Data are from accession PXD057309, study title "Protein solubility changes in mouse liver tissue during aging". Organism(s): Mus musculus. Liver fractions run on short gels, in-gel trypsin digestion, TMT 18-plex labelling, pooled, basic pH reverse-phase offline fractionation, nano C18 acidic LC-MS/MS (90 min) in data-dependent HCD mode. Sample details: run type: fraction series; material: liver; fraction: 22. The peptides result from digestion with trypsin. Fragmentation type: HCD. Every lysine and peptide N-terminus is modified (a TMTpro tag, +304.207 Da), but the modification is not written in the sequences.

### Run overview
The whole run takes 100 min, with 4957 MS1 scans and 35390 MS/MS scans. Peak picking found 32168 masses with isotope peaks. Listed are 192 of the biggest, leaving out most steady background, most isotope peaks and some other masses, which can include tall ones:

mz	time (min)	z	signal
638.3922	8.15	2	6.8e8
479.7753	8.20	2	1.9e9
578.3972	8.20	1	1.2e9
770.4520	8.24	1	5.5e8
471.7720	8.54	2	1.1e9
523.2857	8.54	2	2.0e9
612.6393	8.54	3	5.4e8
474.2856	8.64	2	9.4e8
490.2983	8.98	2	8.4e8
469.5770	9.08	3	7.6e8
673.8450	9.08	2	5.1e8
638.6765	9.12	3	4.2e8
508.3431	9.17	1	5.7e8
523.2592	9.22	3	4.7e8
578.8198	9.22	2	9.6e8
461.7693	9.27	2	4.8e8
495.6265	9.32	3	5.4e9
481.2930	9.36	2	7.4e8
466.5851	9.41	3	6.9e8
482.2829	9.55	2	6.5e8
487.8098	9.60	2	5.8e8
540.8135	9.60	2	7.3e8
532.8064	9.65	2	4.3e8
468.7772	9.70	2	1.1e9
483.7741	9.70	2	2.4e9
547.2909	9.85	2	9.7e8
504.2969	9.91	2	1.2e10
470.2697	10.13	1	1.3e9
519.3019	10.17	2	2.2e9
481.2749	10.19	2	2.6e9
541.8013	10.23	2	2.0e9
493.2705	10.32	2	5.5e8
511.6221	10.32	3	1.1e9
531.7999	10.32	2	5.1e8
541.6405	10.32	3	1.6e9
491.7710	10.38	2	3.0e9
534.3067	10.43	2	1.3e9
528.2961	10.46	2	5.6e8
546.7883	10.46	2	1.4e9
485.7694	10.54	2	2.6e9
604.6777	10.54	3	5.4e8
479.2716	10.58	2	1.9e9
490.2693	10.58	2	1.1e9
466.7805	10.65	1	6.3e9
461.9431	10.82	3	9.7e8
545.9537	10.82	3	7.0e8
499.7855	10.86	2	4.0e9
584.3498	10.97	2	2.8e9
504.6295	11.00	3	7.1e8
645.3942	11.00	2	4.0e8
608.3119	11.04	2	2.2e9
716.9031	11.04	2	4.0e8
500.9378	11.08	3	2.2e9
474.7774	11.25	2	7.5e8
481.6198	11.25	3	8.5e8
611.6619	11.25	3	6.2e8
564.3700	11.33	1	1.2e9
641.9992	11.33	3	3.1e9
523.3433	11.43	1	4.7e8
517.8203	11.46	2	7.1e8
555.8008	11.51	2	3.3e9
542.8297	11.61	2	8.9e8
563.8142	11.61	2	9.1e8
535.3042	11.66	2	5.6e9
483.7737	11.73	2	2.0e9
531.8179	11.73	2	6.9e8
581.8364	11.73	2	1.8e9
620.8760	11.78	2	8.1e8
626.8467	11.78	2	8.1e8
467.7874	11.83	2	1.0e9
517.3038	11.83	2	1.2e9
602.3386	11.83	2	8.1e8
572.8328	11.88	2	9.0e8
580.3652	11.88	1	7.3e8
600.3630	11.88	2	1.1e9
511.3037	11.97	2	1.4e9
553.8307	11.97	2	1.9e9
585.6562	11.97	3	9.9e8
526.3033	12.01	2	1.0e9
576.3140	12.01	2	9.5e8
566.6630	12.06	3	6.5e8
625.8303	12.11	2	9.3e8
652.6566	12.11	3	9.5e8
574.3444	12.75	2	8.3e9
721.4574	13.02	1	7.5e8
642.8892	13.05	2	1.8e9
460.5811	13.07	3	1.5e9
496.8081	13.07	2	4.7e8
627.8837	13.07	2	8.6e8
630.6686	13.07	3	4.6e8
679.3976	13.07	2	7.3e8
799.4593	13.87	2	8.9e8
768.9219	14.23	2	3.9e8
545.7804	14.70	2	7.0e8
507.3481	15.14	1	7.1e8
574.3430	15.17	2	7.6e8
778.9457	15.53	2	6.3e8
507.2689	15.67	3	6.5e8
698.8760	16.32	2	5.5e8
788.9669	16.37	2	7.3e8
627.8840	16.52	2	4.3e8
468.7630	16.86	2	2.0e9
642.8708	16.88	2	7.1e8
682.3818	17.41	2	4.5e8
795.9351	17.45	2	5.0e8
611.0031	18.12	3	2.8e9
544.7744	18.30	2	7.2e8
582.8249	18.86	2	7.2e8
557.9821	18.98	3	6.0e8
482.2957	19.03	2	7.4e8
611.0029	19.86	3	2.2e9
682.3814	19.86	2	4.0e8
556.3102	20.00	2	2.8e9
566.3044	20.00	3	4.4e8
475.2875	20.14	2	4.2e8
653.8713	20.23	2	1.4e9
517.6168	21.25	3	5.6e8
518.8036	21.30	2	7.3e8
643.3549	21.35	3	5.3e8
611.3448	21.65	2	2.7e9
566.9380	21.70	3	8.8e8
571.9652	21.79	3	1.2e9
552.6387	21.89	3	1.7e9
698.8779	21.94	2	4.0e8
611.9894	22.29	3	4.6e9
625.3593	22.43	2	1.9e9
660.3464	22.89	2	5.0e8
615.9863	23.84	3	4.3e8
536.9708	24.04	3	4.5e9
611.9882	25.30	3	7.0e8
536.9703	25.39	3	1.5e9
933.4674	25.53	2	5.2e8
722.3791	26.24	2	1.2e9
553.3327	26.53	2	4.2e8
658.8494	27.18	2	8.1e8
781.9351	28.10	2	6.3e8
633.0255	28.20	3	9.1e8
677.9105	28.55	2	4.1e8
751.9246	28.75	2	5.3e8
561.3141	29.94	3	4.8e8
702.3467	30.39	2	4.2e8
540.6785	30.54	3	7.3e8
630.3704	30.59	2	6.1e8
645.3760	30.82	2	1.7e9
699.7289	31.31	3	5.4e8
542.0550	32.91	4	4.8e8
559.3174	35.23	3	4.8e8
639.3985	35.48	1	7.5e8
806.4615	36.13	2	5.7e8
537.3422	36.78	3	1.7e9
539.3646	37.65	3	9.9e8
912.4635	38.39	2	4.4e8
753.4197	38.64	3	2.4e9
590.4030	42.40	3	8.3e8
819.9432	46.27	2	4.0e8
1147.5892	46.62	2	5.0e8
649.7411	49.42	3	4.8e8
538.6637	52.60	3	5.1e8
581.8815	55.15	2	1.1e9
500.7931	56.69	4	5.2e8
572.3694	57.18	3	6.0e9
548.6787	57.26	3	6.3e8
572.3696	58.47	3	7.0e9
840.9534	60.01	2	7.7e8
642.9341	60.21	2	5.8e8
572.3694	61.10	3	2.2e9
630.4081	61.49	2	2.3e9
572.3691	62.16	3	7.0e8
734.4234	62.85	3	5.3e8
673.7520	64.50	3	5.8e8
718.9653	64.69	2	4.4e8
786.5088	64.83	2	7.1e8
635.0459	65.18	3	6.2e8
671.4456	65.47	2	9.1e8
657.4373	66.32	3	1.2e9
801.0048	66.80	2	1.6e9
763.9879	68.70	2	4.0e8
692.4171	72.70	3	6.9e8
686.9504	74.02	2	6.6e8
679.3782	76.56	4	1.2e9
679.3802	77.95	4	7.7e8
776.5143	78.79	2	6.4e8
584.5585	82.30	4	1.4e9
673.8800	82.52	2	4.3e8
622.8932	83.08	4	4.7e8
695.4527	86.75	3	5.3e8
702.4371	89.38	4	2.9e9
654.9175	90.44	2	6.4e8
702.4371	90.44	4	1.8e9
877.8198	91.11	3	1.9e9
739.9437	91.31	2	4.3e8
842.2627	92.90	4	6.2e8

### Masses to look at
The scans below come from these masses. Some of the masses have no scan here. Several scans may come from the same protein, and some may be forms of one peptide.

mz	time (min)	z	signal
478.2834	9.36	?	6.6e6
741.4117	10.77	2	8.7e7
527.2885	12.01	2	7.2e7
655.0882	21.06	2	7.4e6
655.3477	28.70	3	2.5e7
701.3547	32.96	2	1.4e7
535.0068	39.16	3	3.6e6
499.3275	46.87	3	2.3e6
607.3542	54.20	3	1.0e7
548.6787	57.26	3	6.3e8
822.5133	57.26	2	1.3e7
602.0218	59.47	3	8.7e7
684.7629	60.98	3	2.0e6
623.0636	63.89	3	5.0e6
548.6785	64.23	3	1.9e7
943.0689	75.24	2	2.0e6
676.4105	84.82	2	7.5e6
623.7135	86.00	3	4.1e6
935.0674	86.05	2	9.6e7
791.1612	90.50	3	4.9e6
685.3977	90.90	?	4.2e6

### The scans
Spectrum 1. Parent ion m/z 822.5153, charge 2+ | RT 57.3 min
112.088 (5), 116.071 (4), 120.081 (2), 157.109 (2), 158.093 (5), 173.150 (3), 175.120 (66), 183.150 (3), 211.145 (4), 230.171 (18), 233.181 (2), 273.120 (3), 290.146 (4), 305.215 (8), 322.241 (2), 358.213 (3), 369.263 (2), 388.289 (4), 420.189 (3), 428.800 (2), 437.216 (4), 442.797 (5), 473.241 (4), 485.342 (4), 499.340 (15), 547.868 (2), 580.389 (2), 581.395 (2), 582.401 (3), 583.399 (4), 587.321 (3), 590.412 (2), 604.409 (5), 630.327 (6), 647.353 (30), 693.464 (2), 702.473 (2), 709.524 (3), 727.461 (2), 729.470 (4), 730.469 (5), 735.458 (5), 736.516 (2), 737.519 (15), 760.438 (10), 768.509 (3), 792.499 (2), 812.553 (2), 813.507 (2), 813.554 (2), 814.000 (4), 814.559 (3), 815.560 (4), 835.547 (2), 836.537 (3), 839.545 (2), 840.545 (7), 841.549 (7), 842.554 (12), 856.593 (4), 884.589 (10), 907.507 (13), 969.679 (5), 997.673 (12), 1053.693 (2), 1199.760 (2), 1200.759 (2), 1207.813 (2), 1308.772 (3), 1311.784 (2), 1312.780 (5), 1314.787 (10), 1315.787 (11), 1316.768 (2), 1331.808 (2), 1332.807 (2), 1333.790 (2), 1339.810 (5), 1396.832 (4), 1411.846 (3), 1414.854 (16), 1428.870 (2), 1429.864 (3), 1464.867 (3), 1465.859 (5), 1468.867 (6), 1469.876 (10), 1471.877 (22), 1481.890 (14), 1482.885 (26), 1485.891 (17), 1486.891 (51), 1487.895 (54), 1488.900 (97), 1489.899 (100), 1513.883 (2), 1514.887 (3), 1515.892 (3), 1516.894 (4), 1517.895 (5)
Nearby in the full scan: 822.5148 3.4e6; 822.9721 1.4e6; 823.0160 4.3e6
Peaks accounted for:
y1 175.120
y2 290.146
y3 437.216
y5 647.353
y6 760.438
y7 907.507
b1 737.519
b2 884.589
b3 997.673
b4²⁺ 547.868
b5 1207.813
b5²⁺ 604.409
b7²⁺ 735.458
y1-H2O 157.109
y1-NH3 158.093
y2-NH3 273.120
y3-NH3 420.189
y5-NH3 630.327
a1 709.524
a2 856.593
a3 969.679
prec-H2O²⁺ 813.507
prec-NH3²⁺ 814.000
int FLP 358.213
int PLFD 473.241
imm. R-NH3 112.088
imm. F 120.081
tag ion 305.215
Proposed sequence: KFLPLFDR
Estimated probability: 0.99
Lower-ranked matches: none in contention
Source protein: 10 kDa heat shock protein, mitochondrial (Hspe1, Q64433)

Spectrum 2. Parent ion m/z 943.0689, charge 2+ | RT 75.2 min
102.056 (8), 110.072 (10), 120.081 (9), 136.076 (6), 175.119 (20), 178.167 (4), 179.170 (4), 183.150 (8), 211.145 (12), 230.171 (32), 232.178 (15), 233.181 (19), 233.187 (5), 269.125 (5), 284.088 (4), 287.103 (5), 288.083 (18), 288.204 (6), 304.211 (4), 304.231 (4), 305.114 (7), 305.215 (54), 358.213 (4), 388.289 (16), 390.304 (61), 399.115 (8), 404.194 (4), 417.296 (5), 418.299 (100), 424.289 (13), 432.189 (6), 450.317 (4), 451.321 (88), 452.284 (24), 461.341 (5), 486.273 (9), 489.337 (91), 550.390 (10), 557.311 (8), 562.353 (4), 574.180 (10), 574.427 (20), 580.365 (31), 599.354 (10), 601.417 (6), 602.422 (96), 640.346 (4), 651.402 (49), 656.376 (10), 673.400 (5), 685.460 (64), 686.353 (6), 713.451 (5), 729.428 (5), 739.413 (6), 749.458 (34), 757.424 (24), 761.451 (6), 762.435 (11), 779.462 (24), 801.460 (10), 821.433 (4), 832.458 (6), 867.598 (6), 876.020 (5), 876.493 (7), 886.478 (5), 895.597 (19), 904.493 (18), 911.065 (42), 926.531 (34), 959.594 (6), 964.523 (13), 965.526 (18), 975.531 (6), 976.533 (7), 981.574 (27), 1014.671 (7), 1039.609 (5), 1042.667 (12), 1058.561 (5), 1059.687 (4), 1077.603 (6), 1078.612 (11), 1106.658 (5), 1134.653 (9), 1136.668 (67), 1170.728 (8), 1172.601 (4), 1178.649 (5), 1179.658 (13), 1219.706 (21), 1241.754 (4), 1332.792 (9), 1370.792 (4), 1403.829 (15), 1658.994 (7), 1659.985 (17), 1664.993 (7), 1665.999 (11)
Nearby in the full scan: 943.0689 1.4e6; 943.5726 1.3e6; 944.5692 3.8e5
Peaks accounted for:
y1 451.321
y2 580.365
y3 651.402
y4 779.462
y5 926.531
y6 1039.609
y7 1136.668
b1 418.299
b2 489.337
b3 602.422
b4 749.458
b6 959.594
b7 1106.658
y2-H2O 562.353
y4-H2O 761.451
y4-NH3 762.435
y8-CH4SO 1219.706
y9-CH4SO 1332.792
y10-CH4SO 1403.829
b4-CH4SO 685.460
b6-CH4SO 895.597
b7-CH4SO 1042.667
b8-CH4SO 1170.728
a1 390.304
a2 461.341
a3 574.427
prec-CH4SO²⁺ 911.065
int PL-CO 183.150
int PL 211.145
int PLF 358.213
int PLFQ 486.273
int PLFQA 557.311
int PLFQAE 686.353
imm. E 102.056
imm. F 120.081
tag ion 305.215
Proposed sequence: IALM(ox)PLFQAEK
Estimated probability: 0.90
Lower-ranked matches: none in contention
Source protein: NADH dehydrogenase [ubiquinone] 1 alpha subcomplex subunit 13 (Ndufa13, Q9ERS2)

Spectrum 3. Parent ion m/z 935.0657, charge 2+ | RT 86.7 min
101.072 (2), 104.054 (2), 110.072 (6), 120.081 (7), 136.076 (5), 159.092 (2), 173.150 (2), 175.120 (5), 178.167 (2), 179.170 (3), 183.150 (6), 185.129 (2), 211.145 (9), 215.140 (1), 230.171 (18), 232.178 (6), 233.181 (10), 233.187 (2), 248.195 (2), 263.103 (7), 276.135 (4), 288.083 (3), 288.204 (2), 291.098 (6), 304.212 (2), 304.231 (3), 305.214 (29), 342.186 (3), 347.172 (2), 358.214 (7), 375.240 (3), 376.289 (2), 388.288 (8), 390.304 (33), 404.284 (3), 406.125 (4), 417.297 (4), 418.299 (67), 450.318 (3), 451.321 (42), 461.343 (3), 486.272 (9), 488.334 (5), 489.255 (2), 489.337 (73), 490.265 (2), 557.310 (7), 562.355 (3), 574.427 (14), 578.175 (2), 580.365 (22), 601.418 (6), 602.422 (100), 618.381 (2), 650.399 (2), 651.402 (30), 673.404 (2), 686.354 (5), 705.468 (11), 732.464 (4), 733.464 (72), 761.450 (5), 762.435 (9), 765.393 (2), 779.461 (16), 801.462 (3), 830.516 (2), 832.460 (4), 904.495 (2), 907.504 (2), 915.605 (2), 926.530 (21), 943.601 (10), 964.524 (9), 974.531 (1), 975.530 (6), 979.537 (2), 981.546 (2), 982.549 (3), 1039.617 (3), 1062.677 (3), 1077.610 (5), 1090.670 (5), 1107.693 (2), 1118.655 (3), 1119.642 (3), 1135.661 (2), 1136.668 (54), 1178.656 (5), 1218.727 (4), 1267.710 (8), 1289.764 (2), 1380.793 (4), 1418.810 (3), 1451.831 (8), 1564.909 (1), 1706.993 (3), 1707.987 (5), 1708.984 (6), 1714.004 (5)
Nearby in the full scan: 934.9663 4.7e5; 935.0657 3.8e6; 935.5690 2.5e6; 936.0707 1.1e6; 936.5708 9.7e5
Relative to scan 2, the neutral mass is about 16.01 Da lighter. Recurring here: scan 2's b3, y1, y2, y3, y4, y5, y6 and y7. Moved by the same mass: that scan's b4 to 733.464, b6 to 943.601, b7 to 1090.670.
Peaks accounted for:
y1 451.321
y2 580.365
y3 651.402
y4 779.461
y5 926.530
y6 1039.617
y7 1136.668
y8 1267.710
y9 1380.793
y10 1451.831
b1 418.299
b2 489.337
b3 602.422
b4 733.464
b5 830.516
b6 943.601
b7 1090.670
b8 1218.727
b9 1289.764
b10 1418.810
y2-H2O 562.355
y4-H2O 761.450
y4-NH3 762.435
y7-H2O 1118.655
y7-NH3 1119.642
a1 390.304
a2 461.343
a3 574.427
a4 705.468
a6 915.605
a7 1062.677
int PL-CO 183.150
int AL 185.129
int PL 211.145
int FQ 276.135
int LMP 342.186
int FQA 347.172
int PLF 358.214
int PLFQ 486.272
int MPLF 489.255
int PLFQA 557.310
int PLFQAE 686.354
imm. Q 101.072
imm. M 104.054
imm. F 120.081
tag ion 305.214
Proposed sequence: IALMPLFQAEK
Estimated probability: 0.99
Lower-ranked matches: none in contention
Source protein: NADH dehydrogenase [ubiquinone] 1 alpha subcomplex subunit 13 (Ndufa13, Q9ERS2)

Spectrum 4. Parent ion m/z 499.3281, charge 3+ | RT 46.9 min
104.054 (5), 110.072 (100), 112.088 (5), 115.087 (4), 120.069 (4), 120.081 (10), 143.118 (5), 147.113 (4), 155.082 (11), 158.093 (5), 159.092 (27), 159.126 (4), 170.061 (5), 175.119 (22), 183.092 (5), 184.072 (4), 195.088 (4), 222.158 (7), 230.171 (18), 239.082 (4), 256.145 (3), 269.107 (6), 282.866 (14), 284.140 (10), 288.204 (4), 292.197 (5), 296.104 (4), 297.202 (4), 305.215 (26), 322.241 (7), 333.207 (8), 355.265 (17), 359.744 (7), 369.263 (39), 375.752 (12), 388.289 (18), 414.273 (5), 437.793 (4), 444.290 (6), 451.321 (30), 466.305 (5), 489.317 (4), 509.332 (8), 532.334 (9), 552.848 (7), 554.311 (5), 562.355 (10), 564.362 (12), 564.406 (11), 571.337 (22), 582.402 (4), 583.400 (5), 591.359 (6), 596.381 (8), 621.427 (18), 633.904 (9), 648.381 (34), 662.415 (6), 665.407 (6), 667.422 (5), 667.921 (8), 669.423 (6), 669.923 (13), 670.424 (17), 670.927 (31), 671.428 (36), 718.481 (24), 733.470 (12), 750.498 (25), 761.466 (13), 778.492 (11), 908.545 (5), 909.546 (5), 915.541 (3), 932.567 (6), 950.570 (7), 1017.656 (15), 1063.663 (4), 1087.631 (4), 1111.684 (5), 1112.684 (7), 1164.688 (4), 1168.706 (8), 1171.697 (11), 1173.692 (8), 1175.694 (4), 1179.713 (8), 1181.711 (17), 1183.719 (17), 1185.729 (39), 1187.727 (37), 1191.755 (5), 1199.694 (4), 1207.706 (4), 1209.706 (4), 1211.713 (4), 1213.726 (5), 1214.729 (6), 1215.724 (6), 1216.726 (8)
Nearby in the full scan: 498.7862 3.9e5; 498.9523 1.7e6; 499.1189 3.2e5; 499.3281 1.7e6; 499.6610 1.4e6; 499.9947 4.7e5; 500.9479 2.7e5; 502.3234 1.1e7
Peaks accounted for:
y1 451.321
y2 564.406
y3 621.427
y4 718.481
y4²⁺ 359.744
b3 665.407
b3²⁺ 333.207
b4 778.492
b6 932.567
b2-NH3 591.359
b3-NH3 648.381
b4-NH3 761.466
b6-NH3 915.541
a4 750.498
imm. R-NH3 112.088
imm. F 120.081
tag ion 305.215
Proposed sequence: RFGIPGLK
Estimated probability: 0.99
Lower-ranked matches: none in contention
Source protein: 4-hydroxy-2-oxoglutarate aldolase, mitochondrial (Hoga1, Q9DCU9)

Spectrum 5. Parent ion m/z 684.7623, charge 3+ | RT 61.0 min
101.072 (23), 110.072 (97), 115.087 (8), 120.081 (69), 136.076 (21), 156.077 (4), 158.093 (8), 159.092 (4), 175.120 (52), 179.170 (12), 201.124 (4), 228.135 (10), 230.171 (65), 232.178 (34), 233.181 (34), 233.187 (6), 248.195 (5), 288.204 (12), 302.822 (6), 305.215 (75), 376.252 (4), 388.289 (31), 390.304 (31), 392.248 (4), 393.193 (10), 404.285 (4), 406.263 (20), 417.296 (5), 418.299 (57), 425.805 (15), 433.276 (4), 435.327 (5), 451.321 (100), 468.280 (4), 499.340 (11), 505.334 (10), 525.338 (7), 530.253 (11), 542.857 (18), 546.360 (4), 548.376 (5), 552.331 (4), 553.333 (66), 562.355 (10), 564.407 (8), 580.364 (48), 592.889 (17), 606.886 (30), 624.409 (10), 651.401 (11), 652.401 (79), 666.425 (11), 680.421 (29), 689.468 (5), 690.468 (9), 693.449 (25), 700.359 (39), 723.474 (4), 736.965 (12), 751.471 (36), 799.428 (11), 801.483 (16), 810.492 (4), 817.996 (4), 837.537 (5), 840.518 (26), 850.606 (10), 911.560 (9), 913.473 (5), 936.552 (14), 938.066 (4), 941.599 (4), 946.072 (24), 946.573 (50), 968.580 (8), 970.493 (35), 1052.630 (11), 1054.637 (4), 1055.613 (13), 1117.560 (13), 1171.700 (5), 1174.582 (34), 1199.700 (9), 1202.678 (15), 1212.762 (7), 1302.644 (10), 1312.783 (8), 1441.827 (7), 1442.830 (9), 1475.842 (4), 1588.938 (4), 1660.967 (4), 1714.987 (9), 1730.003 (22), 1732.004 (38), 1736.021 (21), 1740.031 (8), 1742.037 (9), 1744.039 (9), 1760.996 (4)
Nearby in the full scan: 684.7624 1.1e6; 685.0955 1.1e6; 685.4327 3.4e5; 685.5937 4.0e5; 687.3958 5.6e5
Peaks accounted for:
y1 451.321
y2 580.364
y3 693.449
y4 840.518
y5 968.580
y6 1055.613
y7 1202.678
y8²⁺ 817.996
b1 418.299
b2 850.606
b2²⁺ 425.805
b3²⁺ 499.340
b4²⁺ 542.857
b5 1212.762
b5²⁺ 606.886
b6²⁺ 680.421
b7²⁺ 736.965
b8²⁺ 801.483
y2-H2O 562.355
b2-NH3²⁺ 417.296
a1 390.304
imm. Q 101.072
imm. F 120.081
tag ion 305.215
Proposed sequence: LKFSQFLEK
Estimated probability: 0.99
Lower-ranked matches: none in contention
Source protein: Glycogen phosphorylase, liver form (Pygl, Q9ET01)

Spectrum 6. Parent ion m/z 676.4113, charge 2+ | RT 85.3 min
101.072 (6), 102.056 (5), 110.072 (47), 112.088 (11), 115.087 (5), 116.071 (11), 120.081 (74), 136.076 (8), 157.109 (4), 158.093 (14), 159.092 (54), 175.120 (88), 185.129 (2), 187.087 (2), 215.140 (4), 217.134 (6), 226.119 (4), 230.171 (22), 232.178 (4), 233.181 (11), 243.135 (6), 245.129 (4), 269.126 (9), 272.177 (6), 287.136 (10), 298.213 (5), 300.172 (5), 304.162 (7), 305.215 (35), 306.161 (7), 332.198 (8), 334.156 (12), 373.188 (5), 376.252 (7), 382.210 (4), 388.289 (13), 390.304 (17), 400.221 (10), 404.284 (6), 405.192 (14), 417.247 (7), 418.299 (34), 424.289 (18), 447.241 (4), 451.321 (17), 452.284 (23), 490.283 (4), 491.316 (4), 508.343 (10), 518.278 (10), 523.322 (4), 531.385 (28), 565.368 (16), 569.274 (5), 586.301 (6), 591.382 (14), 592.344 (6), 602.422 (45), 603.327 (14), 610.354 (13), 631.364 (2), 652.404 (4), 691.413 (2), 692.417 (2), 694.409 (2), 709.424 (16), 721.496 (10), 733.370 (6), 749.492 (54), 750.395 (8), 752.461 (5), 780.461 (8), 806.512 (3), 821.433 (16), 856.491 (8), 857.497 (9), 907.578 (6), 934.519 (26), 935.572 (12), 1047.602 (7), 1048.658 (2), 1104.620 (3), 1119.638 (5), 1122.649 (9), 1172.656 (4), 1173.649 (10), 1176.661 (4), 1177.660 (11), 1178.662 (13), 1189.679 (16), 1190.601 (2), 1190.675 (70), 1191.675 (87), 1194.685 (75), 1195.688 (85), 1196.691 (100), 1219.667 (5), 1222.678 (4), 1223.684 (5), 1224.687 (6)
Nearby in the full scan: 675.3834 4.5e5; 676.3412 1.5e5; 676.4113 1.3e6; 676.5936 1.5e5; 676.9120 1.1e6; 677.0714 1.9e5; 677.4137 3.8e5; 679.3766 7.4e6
Peaks accounted for:
y1 175.120
y2 304.162
y3 417.247
y4 603.327
y5 750.395
y6 821.433
y7 934.519
b1 418.299
b2 531.385
b3 602.422
b4 749.492
b5 935.572
b6 1048.658
y1-H2O 157.109
y1-NH3 158.093
y2-NH3 287.136
y3-NH3 400.221
y4-NH3 586.301
y5-NH3 733.370
a1 390.304
a4 721.496
a5 907.578
int IAF 332.198
int AFW 405.192
int FWL 447.241
int IAFW 518.278
imm. E 102.056
imm. R-NH3 112.088
imm. F 120.081
imm. W 159.092
tag ion 305.215
Proposed sequence: LIAFWLER
Estimated probability: 0.99
Lower-ranked matches: none in contention
Source protein: Motile sperm domain-containing protein 2 (Mospd2, Q9CWP6)

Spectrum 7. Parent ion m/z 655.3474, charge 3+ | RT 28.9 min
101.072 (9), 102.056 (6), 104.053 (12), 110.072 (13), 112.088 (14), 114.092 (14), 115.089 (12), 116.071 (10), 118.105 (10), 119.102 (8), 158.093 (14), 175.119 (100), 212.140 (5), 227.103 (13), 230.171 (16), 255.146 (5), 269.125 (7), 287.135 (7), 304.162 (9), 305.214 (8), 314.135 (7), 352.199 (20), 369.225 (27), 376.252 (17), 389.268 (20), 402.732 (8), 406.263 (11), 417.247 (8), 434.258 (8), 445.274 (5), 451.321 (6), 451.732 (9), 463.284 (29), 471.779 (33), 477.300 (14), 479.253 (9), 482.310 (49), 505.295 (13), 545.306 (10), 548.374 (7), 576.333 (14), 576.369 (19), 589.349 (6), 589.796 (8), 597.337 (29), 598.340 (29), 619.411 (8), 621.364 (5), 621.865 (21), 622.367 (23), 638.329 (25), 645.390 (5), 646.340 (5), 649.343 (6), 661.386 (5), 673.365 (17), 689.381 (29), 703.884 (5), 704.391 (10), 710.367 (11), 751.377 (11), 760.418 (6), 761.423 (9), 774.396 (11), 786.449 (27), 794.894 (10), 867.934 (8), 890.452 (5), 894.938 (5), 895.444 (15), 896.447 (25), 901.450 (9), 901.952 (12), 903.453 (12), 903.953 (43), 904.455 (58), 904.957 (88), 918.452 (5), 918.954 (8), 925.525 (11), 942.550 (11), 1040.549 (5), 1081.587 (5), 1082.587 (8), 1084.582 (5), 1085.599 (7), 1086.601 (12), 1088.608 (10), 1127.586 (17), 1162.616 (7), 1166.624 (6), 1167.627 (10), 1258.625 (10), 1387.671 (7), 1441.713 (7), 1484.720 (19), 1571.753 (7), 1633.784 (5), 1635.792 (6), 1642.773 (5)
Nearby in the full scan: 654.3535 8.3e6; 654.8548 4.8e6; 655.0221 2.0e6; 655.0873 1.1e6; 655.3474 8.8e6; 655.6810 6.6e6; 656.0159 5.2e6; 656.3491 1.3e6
Peaks accounted for:
y1 175.119
y2 304.162
y3 417.247
y4 545.306
y5 673.365
y6 786.449
y7 942.550
y7²⁺ 471.779
y10²⁺ 638.329
y12²⁺ 751.377
y13²⁺ 794.894
b1 376.252
b2 463.284
b4 689.381
b8²⁺ 589.796
b9²⁺ 646.340
b10²⁺ 710.367
b11²⁺ 774.396
y1-NH3 158.093
y2-NH3 287.135
y7-NH3 925.525
y8-NH3 1040.549
y9-NH3 1127.586
y10-NH3 1258.625
y11-NH3 1387.671
y12-NH3 1484.720
y13-NH3 1571.753
b2-H2O 445.274
a4 661.386
prec-H2O³⁺ 649.343
int SPE 314.135
imm. Q 101.072
imm. E 102.056
imm. M 104.053
imm. R-NH3 112.088
tag ion 305.214
Proposed sequence: ASPEMSDRIQQLER
Estimated probability: 0.99
Lower-ranked matches: none in contention
Source protein: ELKS/Rab6-interacting/CAST family member 1 (Erc1, Q99MI1)

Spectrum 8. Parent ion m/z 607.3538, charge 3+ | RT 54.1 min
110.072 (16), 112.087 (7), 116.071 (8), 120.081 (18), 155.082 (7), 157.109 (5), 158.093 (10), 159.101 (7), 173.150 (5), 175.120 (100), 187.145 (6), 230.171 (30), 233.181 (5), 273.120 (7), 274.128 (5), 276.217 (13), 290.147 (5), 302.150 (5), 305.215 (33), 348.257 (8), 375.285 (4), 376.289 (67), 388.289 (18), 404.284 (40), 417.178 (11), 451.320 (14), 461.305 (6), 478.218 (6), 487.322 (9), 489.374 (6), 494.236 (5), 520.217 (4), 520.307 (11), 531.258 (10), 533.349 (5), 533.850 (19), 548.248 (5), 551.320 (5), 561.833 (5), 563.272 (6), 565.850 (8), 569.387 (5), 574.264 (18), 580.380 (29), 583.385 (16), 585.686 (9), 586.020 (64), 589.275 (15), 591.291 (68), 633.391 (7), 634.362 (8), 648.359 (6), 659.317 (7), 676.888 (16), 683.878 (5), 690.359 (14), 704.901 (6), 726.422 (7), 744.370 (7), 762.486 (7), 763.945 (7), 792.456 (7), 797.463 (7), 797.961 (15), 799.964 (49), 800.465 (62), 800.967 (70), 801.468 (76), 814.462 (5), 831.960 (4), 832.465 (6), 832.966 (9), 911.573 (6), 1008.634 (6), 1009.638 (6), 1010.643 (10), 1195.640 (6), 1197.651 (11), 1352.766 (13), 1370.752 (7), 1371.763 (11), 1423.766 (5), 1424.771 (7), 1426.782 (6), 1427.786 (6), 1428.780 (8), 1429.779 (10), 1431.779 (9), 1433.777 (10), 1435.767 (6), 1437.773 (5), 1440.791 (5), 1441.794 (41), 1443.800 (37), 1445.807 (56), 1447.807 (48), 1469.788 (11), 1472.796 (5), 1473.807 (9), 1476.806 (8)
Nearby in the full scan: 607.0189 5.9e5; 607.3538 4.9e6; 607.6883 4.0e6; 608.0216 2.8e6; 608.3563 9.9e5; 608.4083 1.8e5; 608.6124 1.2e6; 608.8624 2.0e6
Peaks accounted for:
y1 175.120
y2 290.147
y4 494.236
y5 591.291
y6 690.359
y7²⁺ 561.833
b1 404.284
b2 551.320
b4²⁺ 565.850
y1-H2O 157.109
y1-NH3 158.093
y2-NH3 273.120
y5-NH3 574.264
y9-CH4SO 1352.766
b2-CH4SO 487.322
b9-H2O²⁺ 814.462
a1 376.289
prec-CH4SO³⁺ 586.020
int PGF 302.150
int PGFD 417.178
imm. R-NH3 112.087
imm. F 120.081
tag ion 305.215
Proposed sequence: VM(ox)FKVPGFDR
Estimated probability: 0.99
Lower-ranked matches: none in contention
Source protein: Acyl-coenzyme A thioesterase 13 (Acot13, Q9CQR4)

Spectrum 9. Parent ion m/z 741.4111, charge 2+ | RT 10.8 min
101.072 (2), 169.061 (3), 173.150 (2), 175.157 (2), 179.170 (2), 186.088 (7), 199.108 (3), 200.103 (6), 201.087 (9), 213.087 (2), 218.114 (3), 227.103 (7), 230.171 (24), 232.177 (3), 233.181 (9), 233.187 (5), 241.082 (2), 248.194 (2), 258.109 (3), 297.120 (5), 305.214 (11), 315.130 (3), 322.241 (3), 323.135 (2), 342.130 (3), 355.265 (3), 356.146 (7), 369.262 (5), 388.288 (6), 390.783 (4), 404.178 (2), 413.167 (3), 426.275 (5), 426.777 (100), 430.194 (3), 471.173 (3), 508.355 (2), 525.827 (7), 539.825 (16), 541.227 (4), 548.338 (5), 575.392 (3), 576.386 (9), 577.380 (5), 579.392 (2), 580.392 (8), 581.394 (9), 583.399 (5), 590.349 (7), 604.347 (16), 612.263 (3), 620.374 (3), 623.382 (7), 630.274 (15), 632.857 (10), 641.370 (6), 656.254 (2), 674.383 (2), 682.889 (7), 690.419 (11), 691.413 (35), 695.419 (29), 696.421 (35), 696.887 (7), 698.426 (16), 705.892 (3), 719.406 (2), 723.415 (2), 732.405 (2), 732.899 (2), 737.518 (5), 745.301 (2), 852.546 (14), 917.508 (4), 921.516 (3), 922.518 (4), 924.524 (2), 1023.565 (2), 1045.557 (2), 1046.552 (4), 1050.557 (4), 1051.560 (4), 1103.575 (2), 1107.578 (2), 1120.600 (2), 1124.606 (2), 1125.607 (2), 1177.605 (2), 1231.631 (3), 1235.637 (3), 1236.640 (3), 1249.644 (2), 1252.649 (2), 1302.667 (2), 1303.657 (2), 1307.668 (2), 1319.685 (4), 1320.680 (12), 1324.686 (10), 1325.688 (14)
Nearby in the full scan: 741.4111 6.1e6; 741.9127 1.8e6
Peaks accounted for:
y2 218.114
y4 404.178
y6 630.274
y7 745.301
b1 737.518
b2 852.546
b4²⁺ 539.825
b5²⁺ 604.347
b6²⁺ 632.857
b7²⁺ 696.887
y2-H2O 200.103
y2-NH3 201.087
y3-NH3 258.109
y6-H2O 612.263
prec-H2O²⁺ 732.405
prec-NH3²⁺ 732.899
imm. Q 101.072
tag ion 305.214
Proposed sequence: KDPEEGQA
Estimated probability: 0.99
Lower-ranked matches: none in contention
Source protein: Alpha-1-acid glycoprotein 2 (Orm2, P07361) (or a close relative)

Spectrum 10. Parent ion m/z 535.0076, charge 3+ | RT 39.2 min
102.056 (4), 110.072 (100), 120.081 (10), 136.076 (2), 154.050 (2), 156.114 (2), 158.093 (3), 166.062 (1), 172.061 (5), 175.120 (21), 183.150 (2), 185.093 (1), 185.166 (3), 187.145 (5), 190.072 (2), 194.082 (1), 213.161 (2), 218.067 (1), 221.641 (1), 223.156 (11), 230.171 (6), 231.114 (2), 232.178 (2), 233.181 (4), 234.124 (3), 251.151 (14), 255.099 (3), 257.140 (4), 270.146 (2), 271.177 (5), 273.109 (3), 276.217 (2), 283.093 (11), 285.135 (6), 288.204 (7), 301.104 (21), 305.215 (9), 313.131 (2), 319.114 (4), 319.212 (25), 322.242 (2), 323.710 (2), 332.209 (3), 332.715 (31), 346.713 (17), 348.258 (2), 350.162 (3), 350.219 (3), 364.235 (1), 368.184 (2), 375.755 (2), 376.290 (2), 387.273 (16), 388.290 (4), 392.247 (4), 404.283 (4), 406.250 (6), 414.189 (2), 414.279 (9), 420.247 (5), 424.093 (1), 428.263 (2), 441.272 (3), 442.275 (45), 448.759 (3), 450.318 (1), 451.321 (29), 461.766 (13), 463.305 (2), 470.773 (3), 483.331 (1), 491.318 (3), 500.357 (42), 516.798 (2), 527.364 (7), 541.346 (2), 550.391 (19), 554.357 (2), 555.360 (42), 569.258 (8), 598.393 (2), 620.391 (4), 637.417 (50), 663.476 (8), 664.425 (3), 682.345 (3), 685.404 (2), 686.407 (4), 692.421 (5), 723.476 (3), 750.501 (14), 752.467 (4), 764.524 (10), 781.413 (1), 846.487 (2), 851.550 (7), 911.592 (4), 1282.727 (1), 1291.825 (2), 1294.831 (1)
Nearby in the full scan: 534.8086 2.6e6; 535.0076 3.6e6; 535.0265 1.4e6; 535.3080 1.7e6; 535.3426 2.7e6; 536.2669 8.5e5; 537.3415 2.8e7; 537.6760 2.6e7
Peaks accounted for:
y1 451.321
y2 550.391
y3 663.476
y4 764.524
y5 911.592
y6³⁺ 350.219
b1 442.275
b1²⁺ 221.641
b2 555.360
b3 692.421
b3²⁺ 346.713
b4²⁺ 420.247
b5²⁺ 470.773
b5-H2O²⁺ 461.766
a1 414.279
a2 527.364
a3 664.425
int LV-CO 185.166
int LV 213.161
int LH-CO 223.156
int LH 251.151
int HF-CO 257.140
int HF 285.135
imm. H 110.072
imm. F 120.081
tag ion 305.215
Proposed sequence: HLHFTLVK
Estimated probability: 0.99
Lower-ranked matches: none in contention
Source protein: Glycogen phosphorylase, liver form (Pygl, Q9ET01) (or a close relative)

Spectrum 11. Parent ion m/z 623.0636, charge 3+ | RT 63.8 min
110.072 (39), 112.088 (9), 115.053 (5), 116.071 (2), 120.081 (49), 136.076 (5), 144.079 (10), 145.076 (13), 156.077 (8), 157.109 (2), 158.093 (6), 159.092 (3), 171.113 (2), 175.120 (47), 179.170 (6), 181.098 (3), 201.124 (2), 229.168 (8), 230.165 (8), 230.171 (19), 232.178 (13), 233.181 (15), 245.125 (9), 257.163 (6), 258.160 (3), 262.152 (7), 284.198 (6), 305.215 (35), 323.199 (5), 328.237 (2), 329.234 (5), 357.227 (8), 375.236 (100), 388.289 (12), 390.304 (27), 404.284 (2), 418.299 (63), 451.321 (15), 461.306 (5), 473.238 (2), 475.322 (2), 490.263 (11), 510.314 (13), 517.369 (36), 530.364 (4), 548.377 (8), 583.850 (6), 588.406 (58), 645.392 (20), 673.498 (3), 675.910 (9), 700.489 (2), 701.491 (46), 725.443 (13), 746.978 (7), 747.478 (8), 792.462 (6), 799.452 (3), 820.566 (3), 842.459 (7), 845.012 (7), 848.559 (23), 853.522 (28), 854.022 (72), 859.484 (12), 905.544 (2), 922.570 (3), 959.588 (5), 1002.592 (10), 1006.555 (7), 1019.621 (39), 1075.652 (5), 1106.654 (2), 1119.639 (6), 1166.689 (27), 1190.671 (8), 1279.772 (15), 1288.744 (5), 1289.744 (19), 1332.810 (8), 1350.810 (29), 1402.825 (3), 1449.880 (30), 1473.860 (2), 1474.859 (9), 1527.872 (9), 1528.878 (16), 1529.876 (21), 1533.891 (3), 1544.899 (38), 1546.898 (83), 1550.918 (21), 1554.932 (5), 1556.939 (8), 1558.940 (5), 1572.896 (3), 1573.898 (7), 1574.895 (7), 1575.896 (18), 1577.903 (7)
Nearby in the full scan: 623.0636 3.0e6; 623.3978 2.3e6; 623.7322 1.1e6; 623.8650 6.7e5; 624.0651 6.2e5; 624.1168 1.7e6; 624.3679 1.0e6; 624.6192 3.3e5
Peaks accounted for:
y1 175.120
y2 262.152
y3 375.236
y4 490.263
y5 922.570
y6 1019.621
y6²⁺ 510.314
y7 1166.689
y7²⁺ 583.850
y8 1279.772
y9 1350.810
y9²⁺ 675.910
y10 1449.880
y10²⁺ 725.443
b1 418.299
b2 517.369
b3 588.406
b4 701.491
b5 848.559
b8²⁺ 746.978
y1-H2O 157.109
y1-NH3 158.093
y2-NH3 245.125
y3-H2O 357.227
y4-NH3 473.238
y5-NH3 905.544
y6-NH3 1002.592
y9-H2O 1332.810
a1 390.304
a4 673.498
a5 820.566
int VA 171.113
int IS 201.124
int VAL 284.198
int PK 530.364
int PKD 645.392
int FPKD 792.462
imm. R-NH3 112.088
imm. F 120.081
tag ion 305.215
b8²⁺ 13C 747.478
Proposed sequence: IVALFPKDISR
Estimated probability: 0.99
Lower-ranked matches: none in contention
Source protein: Glycogen phosphorylase, liver form (Pygl, Q9ET01)

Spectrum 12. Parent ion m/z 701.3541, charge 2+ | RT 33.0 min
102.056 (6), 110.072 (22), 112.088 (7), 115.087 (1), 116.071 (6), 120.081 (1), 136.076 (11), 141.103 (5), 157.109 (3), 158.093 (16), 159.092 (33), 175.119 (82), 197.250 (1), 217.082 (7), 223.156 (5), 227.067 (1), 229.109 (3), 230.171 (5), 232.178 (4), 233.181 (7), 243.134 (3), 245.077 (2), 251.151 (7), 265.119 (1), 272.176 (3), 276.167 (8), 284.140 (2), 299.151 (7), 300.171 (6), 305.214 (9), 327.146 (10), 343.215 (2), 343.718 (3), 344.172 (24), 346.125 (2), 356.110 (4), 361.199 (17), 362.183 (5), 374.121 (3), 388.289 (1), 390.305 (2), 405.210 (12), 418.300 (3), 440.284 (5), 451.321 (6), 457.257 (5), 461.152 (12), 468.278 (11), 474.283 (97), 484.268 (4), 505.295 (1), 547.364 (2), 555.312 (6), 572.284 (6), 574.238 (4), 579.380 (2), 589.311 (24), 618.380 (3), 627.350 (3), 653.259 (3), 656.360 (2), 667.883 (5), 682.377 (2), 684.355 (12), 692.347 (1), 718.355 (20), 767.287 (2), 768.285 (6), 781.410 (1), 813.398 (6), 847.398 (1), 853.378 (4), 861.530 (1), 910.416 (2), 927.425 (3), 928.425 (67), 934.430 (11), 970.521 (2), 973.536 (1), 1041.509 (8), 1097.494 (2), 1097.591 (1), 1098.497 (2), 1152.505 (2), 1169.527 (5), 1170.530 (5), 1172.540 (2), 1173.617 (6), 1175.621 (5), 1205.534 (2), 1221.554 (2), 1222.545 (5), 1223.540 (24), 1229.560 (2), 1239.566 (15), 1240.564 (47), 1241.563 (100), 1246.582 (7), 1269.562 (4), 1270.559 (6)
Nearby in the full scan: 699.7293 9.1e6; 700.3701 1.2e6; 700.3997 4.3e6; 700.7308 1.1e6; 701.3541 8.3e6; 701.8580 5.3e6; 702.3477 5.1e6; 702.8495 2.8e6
Peaks accounted for:
y1 175.119
y2 361.199
y3 474.283
y4 589.311
y5 718.355
y6 847.398
y7 934.430
b1 468.278
b2 555.312
b3 684.355
b4 813.398
b5 928.425
b6 1041.509
y1-H2O 157.109
y1-NH3 158.093
y2-NH3 344.172
y3-NH3 457.257
y4-NH3 572.284
b5-H2O 910.416
a1 440.284
a3 656.360
prec-H2O²⁺ 692.347
int SE 217.082
int ED-H2O 227.067
int ED 245.077
int IW-CO 272.176
int IW 300.171
int SEE 346.125
int EED-H2O 356.110
int EED 374.121
int SEED 461.152
imm. E 102.056
imm. R-NH3 112.088
imm. Y 136.076
imm. W 159.092
tag ion 305.214
Proposed sequence: YSEEDIWR
Estimated probability: 0.99
Lower-ranked matches: none in contention
Source protein: ATP-binding cassette sub-family C member 3 (Abcc3, B2RX12)

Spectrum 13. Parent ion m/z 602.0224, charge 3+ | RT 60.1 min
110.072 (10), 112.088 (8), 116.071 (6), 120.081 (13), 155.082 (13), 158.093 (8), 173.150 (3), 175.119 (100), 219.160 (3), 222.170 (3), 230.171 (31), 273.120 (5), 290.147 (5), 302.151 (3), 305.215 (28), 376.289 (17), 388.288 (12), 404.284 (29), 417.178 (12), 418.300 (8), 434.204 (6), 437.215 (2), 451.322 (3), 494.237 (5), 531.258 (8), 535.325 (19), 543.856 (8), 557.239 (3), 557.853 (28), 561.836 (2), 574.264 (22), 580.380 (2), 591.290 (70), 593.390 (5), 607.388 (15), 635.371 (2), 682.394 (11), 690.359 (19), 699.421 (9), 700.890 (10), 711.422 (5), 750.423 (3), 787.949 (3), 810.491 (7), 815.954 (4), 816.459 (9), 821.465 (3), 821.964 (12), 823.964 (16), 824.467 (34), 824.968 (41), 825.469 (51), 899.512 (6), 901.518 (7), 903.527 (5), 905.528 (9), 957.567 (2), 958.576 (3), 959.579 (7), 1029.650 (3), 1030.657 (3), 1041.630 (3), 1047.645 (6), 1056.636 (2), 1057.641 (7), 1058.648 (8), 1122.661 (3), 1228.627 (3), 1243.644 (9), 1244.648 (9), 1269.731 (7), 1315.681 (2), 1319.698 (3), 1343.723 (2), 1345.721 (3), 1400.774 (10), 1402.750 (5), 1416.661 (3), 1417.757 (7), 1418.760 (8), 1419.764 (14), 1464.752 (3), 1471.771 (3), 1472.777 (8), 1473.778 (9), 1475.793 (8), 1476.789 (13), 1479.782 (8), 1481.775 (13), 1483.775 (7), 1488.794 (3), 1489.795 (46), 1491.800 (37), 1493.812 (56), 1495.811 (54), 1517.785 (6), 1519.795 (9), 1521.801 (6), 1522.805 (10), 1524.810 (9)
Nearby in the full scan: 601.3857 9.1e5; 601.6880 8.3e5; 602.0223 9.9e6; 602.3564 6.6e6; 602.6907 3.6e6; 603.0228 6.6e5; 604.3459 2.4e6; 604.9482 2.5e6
Against scan 8, this peptide measures about 15.99 Da lighter. Recurring here: scan 8's b1, y1, y2, y4, y5, y6 and y7²⁺. Moved by the same mass, divided by the ion's charge: scan 8's b2 to 535.325, b4²⁺ to 557.853.
Peaks accounted for:
y1 175.119
y2 290.147
y3 437.215
y4 494.237
y5 591.290
y6 690.359
y7 1122.661
y7²⁺ 561.836
y8 1269.731
y8²⁺ 635.371
y9 1400.774
y9²⁺ 700.890
b1 404.284
b2 535.325
b3 682.394
b4²⁺ 557.853
b5²⁺ 607.388
y1-NH3 158.093
y2-NH3 273.120
y5-NH3 574.264
a1 376.289
int PGF 302.151
int PGFD 417.178
int MFK 711.422
int MFKV 810.491
imm. R-NH3 112.088
imm. F 120.081
tag ion 305.215
Proposed sequence: VMFKVPGFDR
Estimated probability: 0.99
Lower-ranked matches: none in contention
Source protein: Acyl-coenzyme A thioesterase 13 (Acot13, Q9CQR4)

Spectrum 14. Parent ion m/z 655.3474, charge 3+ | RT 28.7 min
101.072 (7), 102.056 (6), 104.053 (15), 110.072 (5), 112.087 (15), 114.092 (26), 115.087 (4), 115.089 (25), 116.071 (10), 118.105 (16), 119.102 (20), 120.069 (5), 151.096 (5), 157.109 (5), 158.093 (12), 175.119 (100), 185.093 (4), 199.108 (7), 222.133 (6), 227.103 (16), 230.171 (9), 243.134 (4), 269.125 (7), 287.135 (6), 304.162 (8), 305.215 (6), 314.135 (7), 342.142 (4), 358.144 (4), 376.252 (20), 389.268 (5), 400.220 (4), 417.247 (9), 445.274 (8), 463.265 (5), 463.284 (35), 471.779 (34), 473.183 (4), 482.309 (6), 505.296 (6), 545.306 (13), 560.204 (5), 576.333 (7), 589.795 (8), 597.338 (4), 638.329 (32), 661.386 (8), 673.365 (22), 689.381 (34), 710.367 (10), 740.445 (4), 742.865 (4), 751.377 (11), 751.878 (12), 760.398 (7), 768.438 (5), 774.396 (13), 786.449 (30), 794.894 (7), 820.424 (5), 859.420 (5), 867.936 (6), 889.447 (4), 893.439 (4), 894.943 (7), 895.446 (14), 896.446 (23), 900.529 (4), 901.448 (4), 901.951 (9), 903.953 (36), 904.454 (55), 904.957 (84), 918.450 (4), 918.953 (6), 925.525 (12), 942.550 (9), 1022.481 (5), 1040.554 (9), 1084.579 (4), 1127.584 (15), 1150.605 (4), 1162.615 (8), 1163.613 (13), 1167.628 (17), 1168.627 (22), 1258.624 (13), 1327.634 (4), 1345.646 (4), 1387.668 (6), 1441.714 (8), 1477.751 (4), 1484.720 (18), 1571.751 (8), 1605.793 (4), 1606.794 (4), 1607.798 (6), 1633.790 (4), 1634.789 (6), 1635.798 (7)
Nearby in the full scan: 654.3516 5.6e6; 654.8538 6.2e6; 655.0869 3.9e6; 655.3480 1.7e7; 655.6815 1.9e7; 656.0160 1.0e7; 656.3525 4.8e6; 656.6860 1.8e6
The same precursor as scan 7 and at about the same time. Shared peaks include that scan's y4, y5, y6, y7, y7²⁺, y10²⁺, y12²⁺ and y13²⁺.
Peaks accounted for:
y1 175.119
y2 304.162
y3 417.247
y4 545.306
y5 673.365
y6 786.449
y7 942.550
y7²⁺ 471.779
y10²⁺ 638.329
y12²⁺ 751.377
y13²⁺ 794.894
b1 376.252
b2 463.284
b4 689.381
b5 820.424
b7 1022.481
b8²⁺ 589.795
b10²⁺ 710.367
b11²⁺ 774.396
y1-H2O 157.109
y1-NH3 158.093
y2-NH3 287.135
y3-NH3 400.220
y6-H2O 768.438
y7-NH3 925.525
y7-NH3²⁺ 463.265
y8-NH3 1040.554
y9-NH3 1127.584
y10-NH3 1258.624
y11-NH3 1387.668
y12-NH3 1484.720
y12-NH3²⁺ 742.865
y13-NH3 1571.751
b2-H2O 445.274
b6-H2O 889.447
a4 661.386
int SP 185.093
int PE-CO 199.108
int PE 227.103
int LE 243.134
int SPE 314.135
int PEM 358.144
int PEMSD 560.204
imm. Q 101.072
imm. E 102.056
imm. M 104.053
imm. R-NH3 112.087
tag ion 305.215
y12²⁺ 13C 751.878
Proposed sequence: ASPEMSDRIQQLER
Estimated probability: 0.99
Lower-ranked matches: none in contention
Source protein: ELKS/Rab6-interacting/CAST family member 1 (Erc1, Q99MI1)

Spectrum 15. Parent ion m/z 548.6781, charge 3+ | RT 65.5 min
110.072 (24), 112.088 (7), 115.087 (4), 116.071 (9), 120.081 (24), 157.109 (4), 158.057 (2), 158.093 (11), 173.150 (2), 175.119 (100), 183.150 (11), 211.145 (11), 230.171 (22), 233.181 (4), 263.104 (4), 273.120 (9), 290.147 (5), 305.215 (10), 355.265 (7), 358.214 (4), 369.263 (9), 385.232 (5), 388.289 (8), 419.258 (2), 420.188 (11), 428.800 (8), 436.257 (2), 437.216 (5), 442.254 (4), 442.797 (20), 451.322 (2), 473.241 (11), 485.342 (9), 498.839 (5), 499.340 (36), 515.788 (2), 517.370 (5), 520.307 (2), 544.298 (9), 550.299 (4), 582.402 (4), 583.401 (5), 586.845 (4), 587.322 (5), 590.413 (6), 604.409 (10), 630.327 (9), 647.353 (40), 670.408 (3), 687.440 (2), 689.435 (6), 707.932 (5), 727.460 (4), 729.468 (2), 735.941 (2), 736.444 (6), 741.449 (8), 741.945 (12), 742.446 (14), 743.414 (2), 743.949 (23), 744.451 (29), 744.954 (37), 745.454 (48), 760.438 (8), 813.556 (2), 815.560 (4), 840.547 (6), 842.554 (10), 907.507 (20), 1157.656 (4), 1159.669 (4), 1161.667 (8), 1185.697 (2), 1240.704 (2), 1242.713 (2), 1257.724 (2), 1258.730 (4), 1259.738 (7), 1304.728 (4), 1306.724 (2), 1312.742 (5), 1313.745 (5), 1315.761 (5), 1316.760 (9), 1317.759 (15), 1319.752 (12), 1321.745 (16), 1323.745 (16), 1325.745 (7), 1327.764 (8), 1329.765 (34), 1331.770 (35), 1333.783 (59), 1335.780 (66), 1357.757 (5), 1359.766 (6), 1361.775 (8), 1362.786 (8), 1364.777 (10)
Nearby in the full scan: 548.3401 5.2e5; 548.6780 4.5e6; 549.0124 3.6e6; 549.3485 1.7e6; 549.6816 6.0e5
Same neutral mass as scan 1, at another charge, but 8 min later. The peaks in common include that scan's b5²⁺, y1, y2, y3, y5, y6 and y7.
Peaks accounted for:
y1 175.119
y2 290.147
y3 437.216
y4 550.299
y5 647.353
y6 760.438
y7 907.507
b1²⁺ 369.263
b2²⁺ 442.797
b3²⁺ 499.340
b5²⁺ 604.409
y1-H2O 157.109
y1-NH3 158.093
y2-NH3 273.120
y3-NH3 420.188
y5-NH3 630.327
y6-NH3 743.414
int FLP 358.214
int PLFD 473.241
imm. R-NH3 112.088
imm. F 120.081
tag ion 305.215
Proposed sequence: KFLPLFDR
Estimated probability: 0.99
Lower-ranked matches: none in contention
Source protein: 10 kDa heat shock protein, mitochondrial (Hspe1, Q64433)

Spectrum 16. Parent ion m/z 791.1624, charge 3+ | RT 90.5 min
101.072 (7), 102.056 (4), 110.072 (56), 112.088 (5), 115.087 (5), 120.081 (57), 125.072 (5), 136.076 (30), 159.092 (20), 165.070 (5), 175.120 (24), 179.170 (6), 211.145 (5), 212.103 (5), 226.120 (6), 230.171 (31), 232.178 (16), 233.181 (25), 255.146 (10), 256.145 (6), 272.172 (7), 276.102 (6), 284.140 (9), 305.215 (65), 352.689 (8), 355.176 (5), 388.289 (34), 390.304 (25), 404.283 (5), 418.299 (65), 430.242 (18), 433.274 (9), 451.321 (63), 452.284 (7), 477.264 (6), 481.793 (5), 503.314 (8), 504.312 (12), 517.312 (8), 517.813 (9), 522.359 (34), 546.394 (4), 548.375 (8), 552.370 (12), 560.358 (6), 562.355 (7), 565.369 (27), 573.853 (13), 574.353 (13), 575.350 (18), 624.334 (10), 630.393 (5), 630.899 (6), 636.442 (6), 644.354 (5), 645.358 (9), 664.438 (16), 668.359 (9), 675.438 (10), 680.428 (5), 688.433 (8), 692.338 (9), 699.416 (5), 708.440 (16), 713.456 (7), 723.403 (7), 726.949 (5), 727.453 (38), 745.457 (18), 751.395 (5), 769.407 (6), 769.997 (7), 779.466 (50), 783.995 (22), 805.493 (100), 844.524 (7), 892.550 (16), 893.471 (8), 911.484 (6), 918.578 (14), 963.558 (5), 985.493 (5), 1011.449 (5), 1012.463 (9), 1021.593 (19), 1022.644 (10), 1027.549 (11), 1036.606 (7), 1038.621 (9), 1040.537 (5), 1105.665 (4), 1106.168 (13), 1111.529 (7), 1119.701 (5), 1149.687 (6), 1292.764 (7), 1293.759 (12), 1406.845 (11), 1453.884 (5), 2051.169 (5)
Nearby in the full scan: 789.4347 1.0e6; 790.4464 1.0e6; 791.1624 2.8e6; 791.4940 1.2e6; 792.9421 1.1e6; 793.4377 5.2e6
Peaks accounted for:
y1 451.321
y2 522.359
y3 708.440
y4 805.493
y5 918.578
b1 418.299
b2 565.369
b3 664.438
b4 779.466
b5 892.550
b6 1021.593
b7 1453.884
b7²⁺ 727.453
b8²⁺ 783.995
a1 390.304
a3 636.442
int LP 211.145
int PW-CO 256.145
int PW 284.140
int PWA 355.176
int KL 546.394
int EK 562.355
int IEK 675.438
imm. E 102.056
imm. F 120.081
imm. W 159.092
tag ion 305.215
Proposed sequence: IFVDIEKLPWAK
Estimated probability: 0.99
Lower-ranked matches: none in contention
Source protein: Glycogen phosphorylase, liver form (Pygl, Q9ET01)

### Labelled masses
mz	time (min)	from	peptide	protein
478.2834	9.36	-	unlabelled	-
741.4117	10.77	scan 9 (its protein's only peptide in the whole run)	KDPEEGQA	Orm2 (or a close relative) (rests on one peptide)
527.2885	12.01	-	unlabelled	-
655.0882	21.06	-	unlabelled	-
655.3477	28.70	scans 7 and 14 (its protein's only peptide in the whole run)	ASPEMSDRIQQLER	Erc1 (rests on one peptide)
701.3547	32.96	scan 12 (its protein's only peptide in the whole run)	YSEEDIWR	Abcc3 (rests on one peptide)
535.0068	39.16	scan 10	HLHFTLVK	Pygl (or a close relative)
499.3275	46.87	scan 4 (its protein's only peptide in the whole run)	RFGIPGLK	Hoga1 (rests on one peptide)
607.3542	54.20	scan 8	VM(ox)FKVPGFDR	Acot13
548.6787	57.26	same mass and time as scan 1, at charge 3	KFLPLFDR	Hspe1
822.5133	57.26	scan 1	KFLPLFDR	Hspe1
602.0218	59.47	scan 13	VMFKVPGFDR	Acot13
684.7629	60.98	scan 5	LKFSQFLEK	Pygl
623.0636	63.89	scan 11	IVALFPKDISR	Pygl
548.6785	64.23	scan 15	KFLPLFDR	Hspe1
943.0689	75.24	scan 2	IALM(ox)PLFQAEK	Ndufa13
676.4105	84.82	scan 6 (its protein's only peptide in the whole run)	LIAFWLER	Mospd2 (rests on one peptide)
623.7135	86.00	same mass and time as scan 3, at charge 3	IALMPLFQAEK	Ndufa13
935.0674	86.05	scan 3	IALMPLFQAEK	Ndufa13
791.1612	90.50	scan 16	IFVDIEKLPWAK	Pygl
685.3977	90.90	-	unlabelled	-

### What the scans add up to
- Scans 5, 10, 11 and 16: 4 peptides of Glycogen phosphorylase, liver form (Pygl, Q9ET01). These scans cover residues 35-42, 353-364, 415-425 and 544-552 of its 850 residues. 1 of the peptides could also come from a close relative.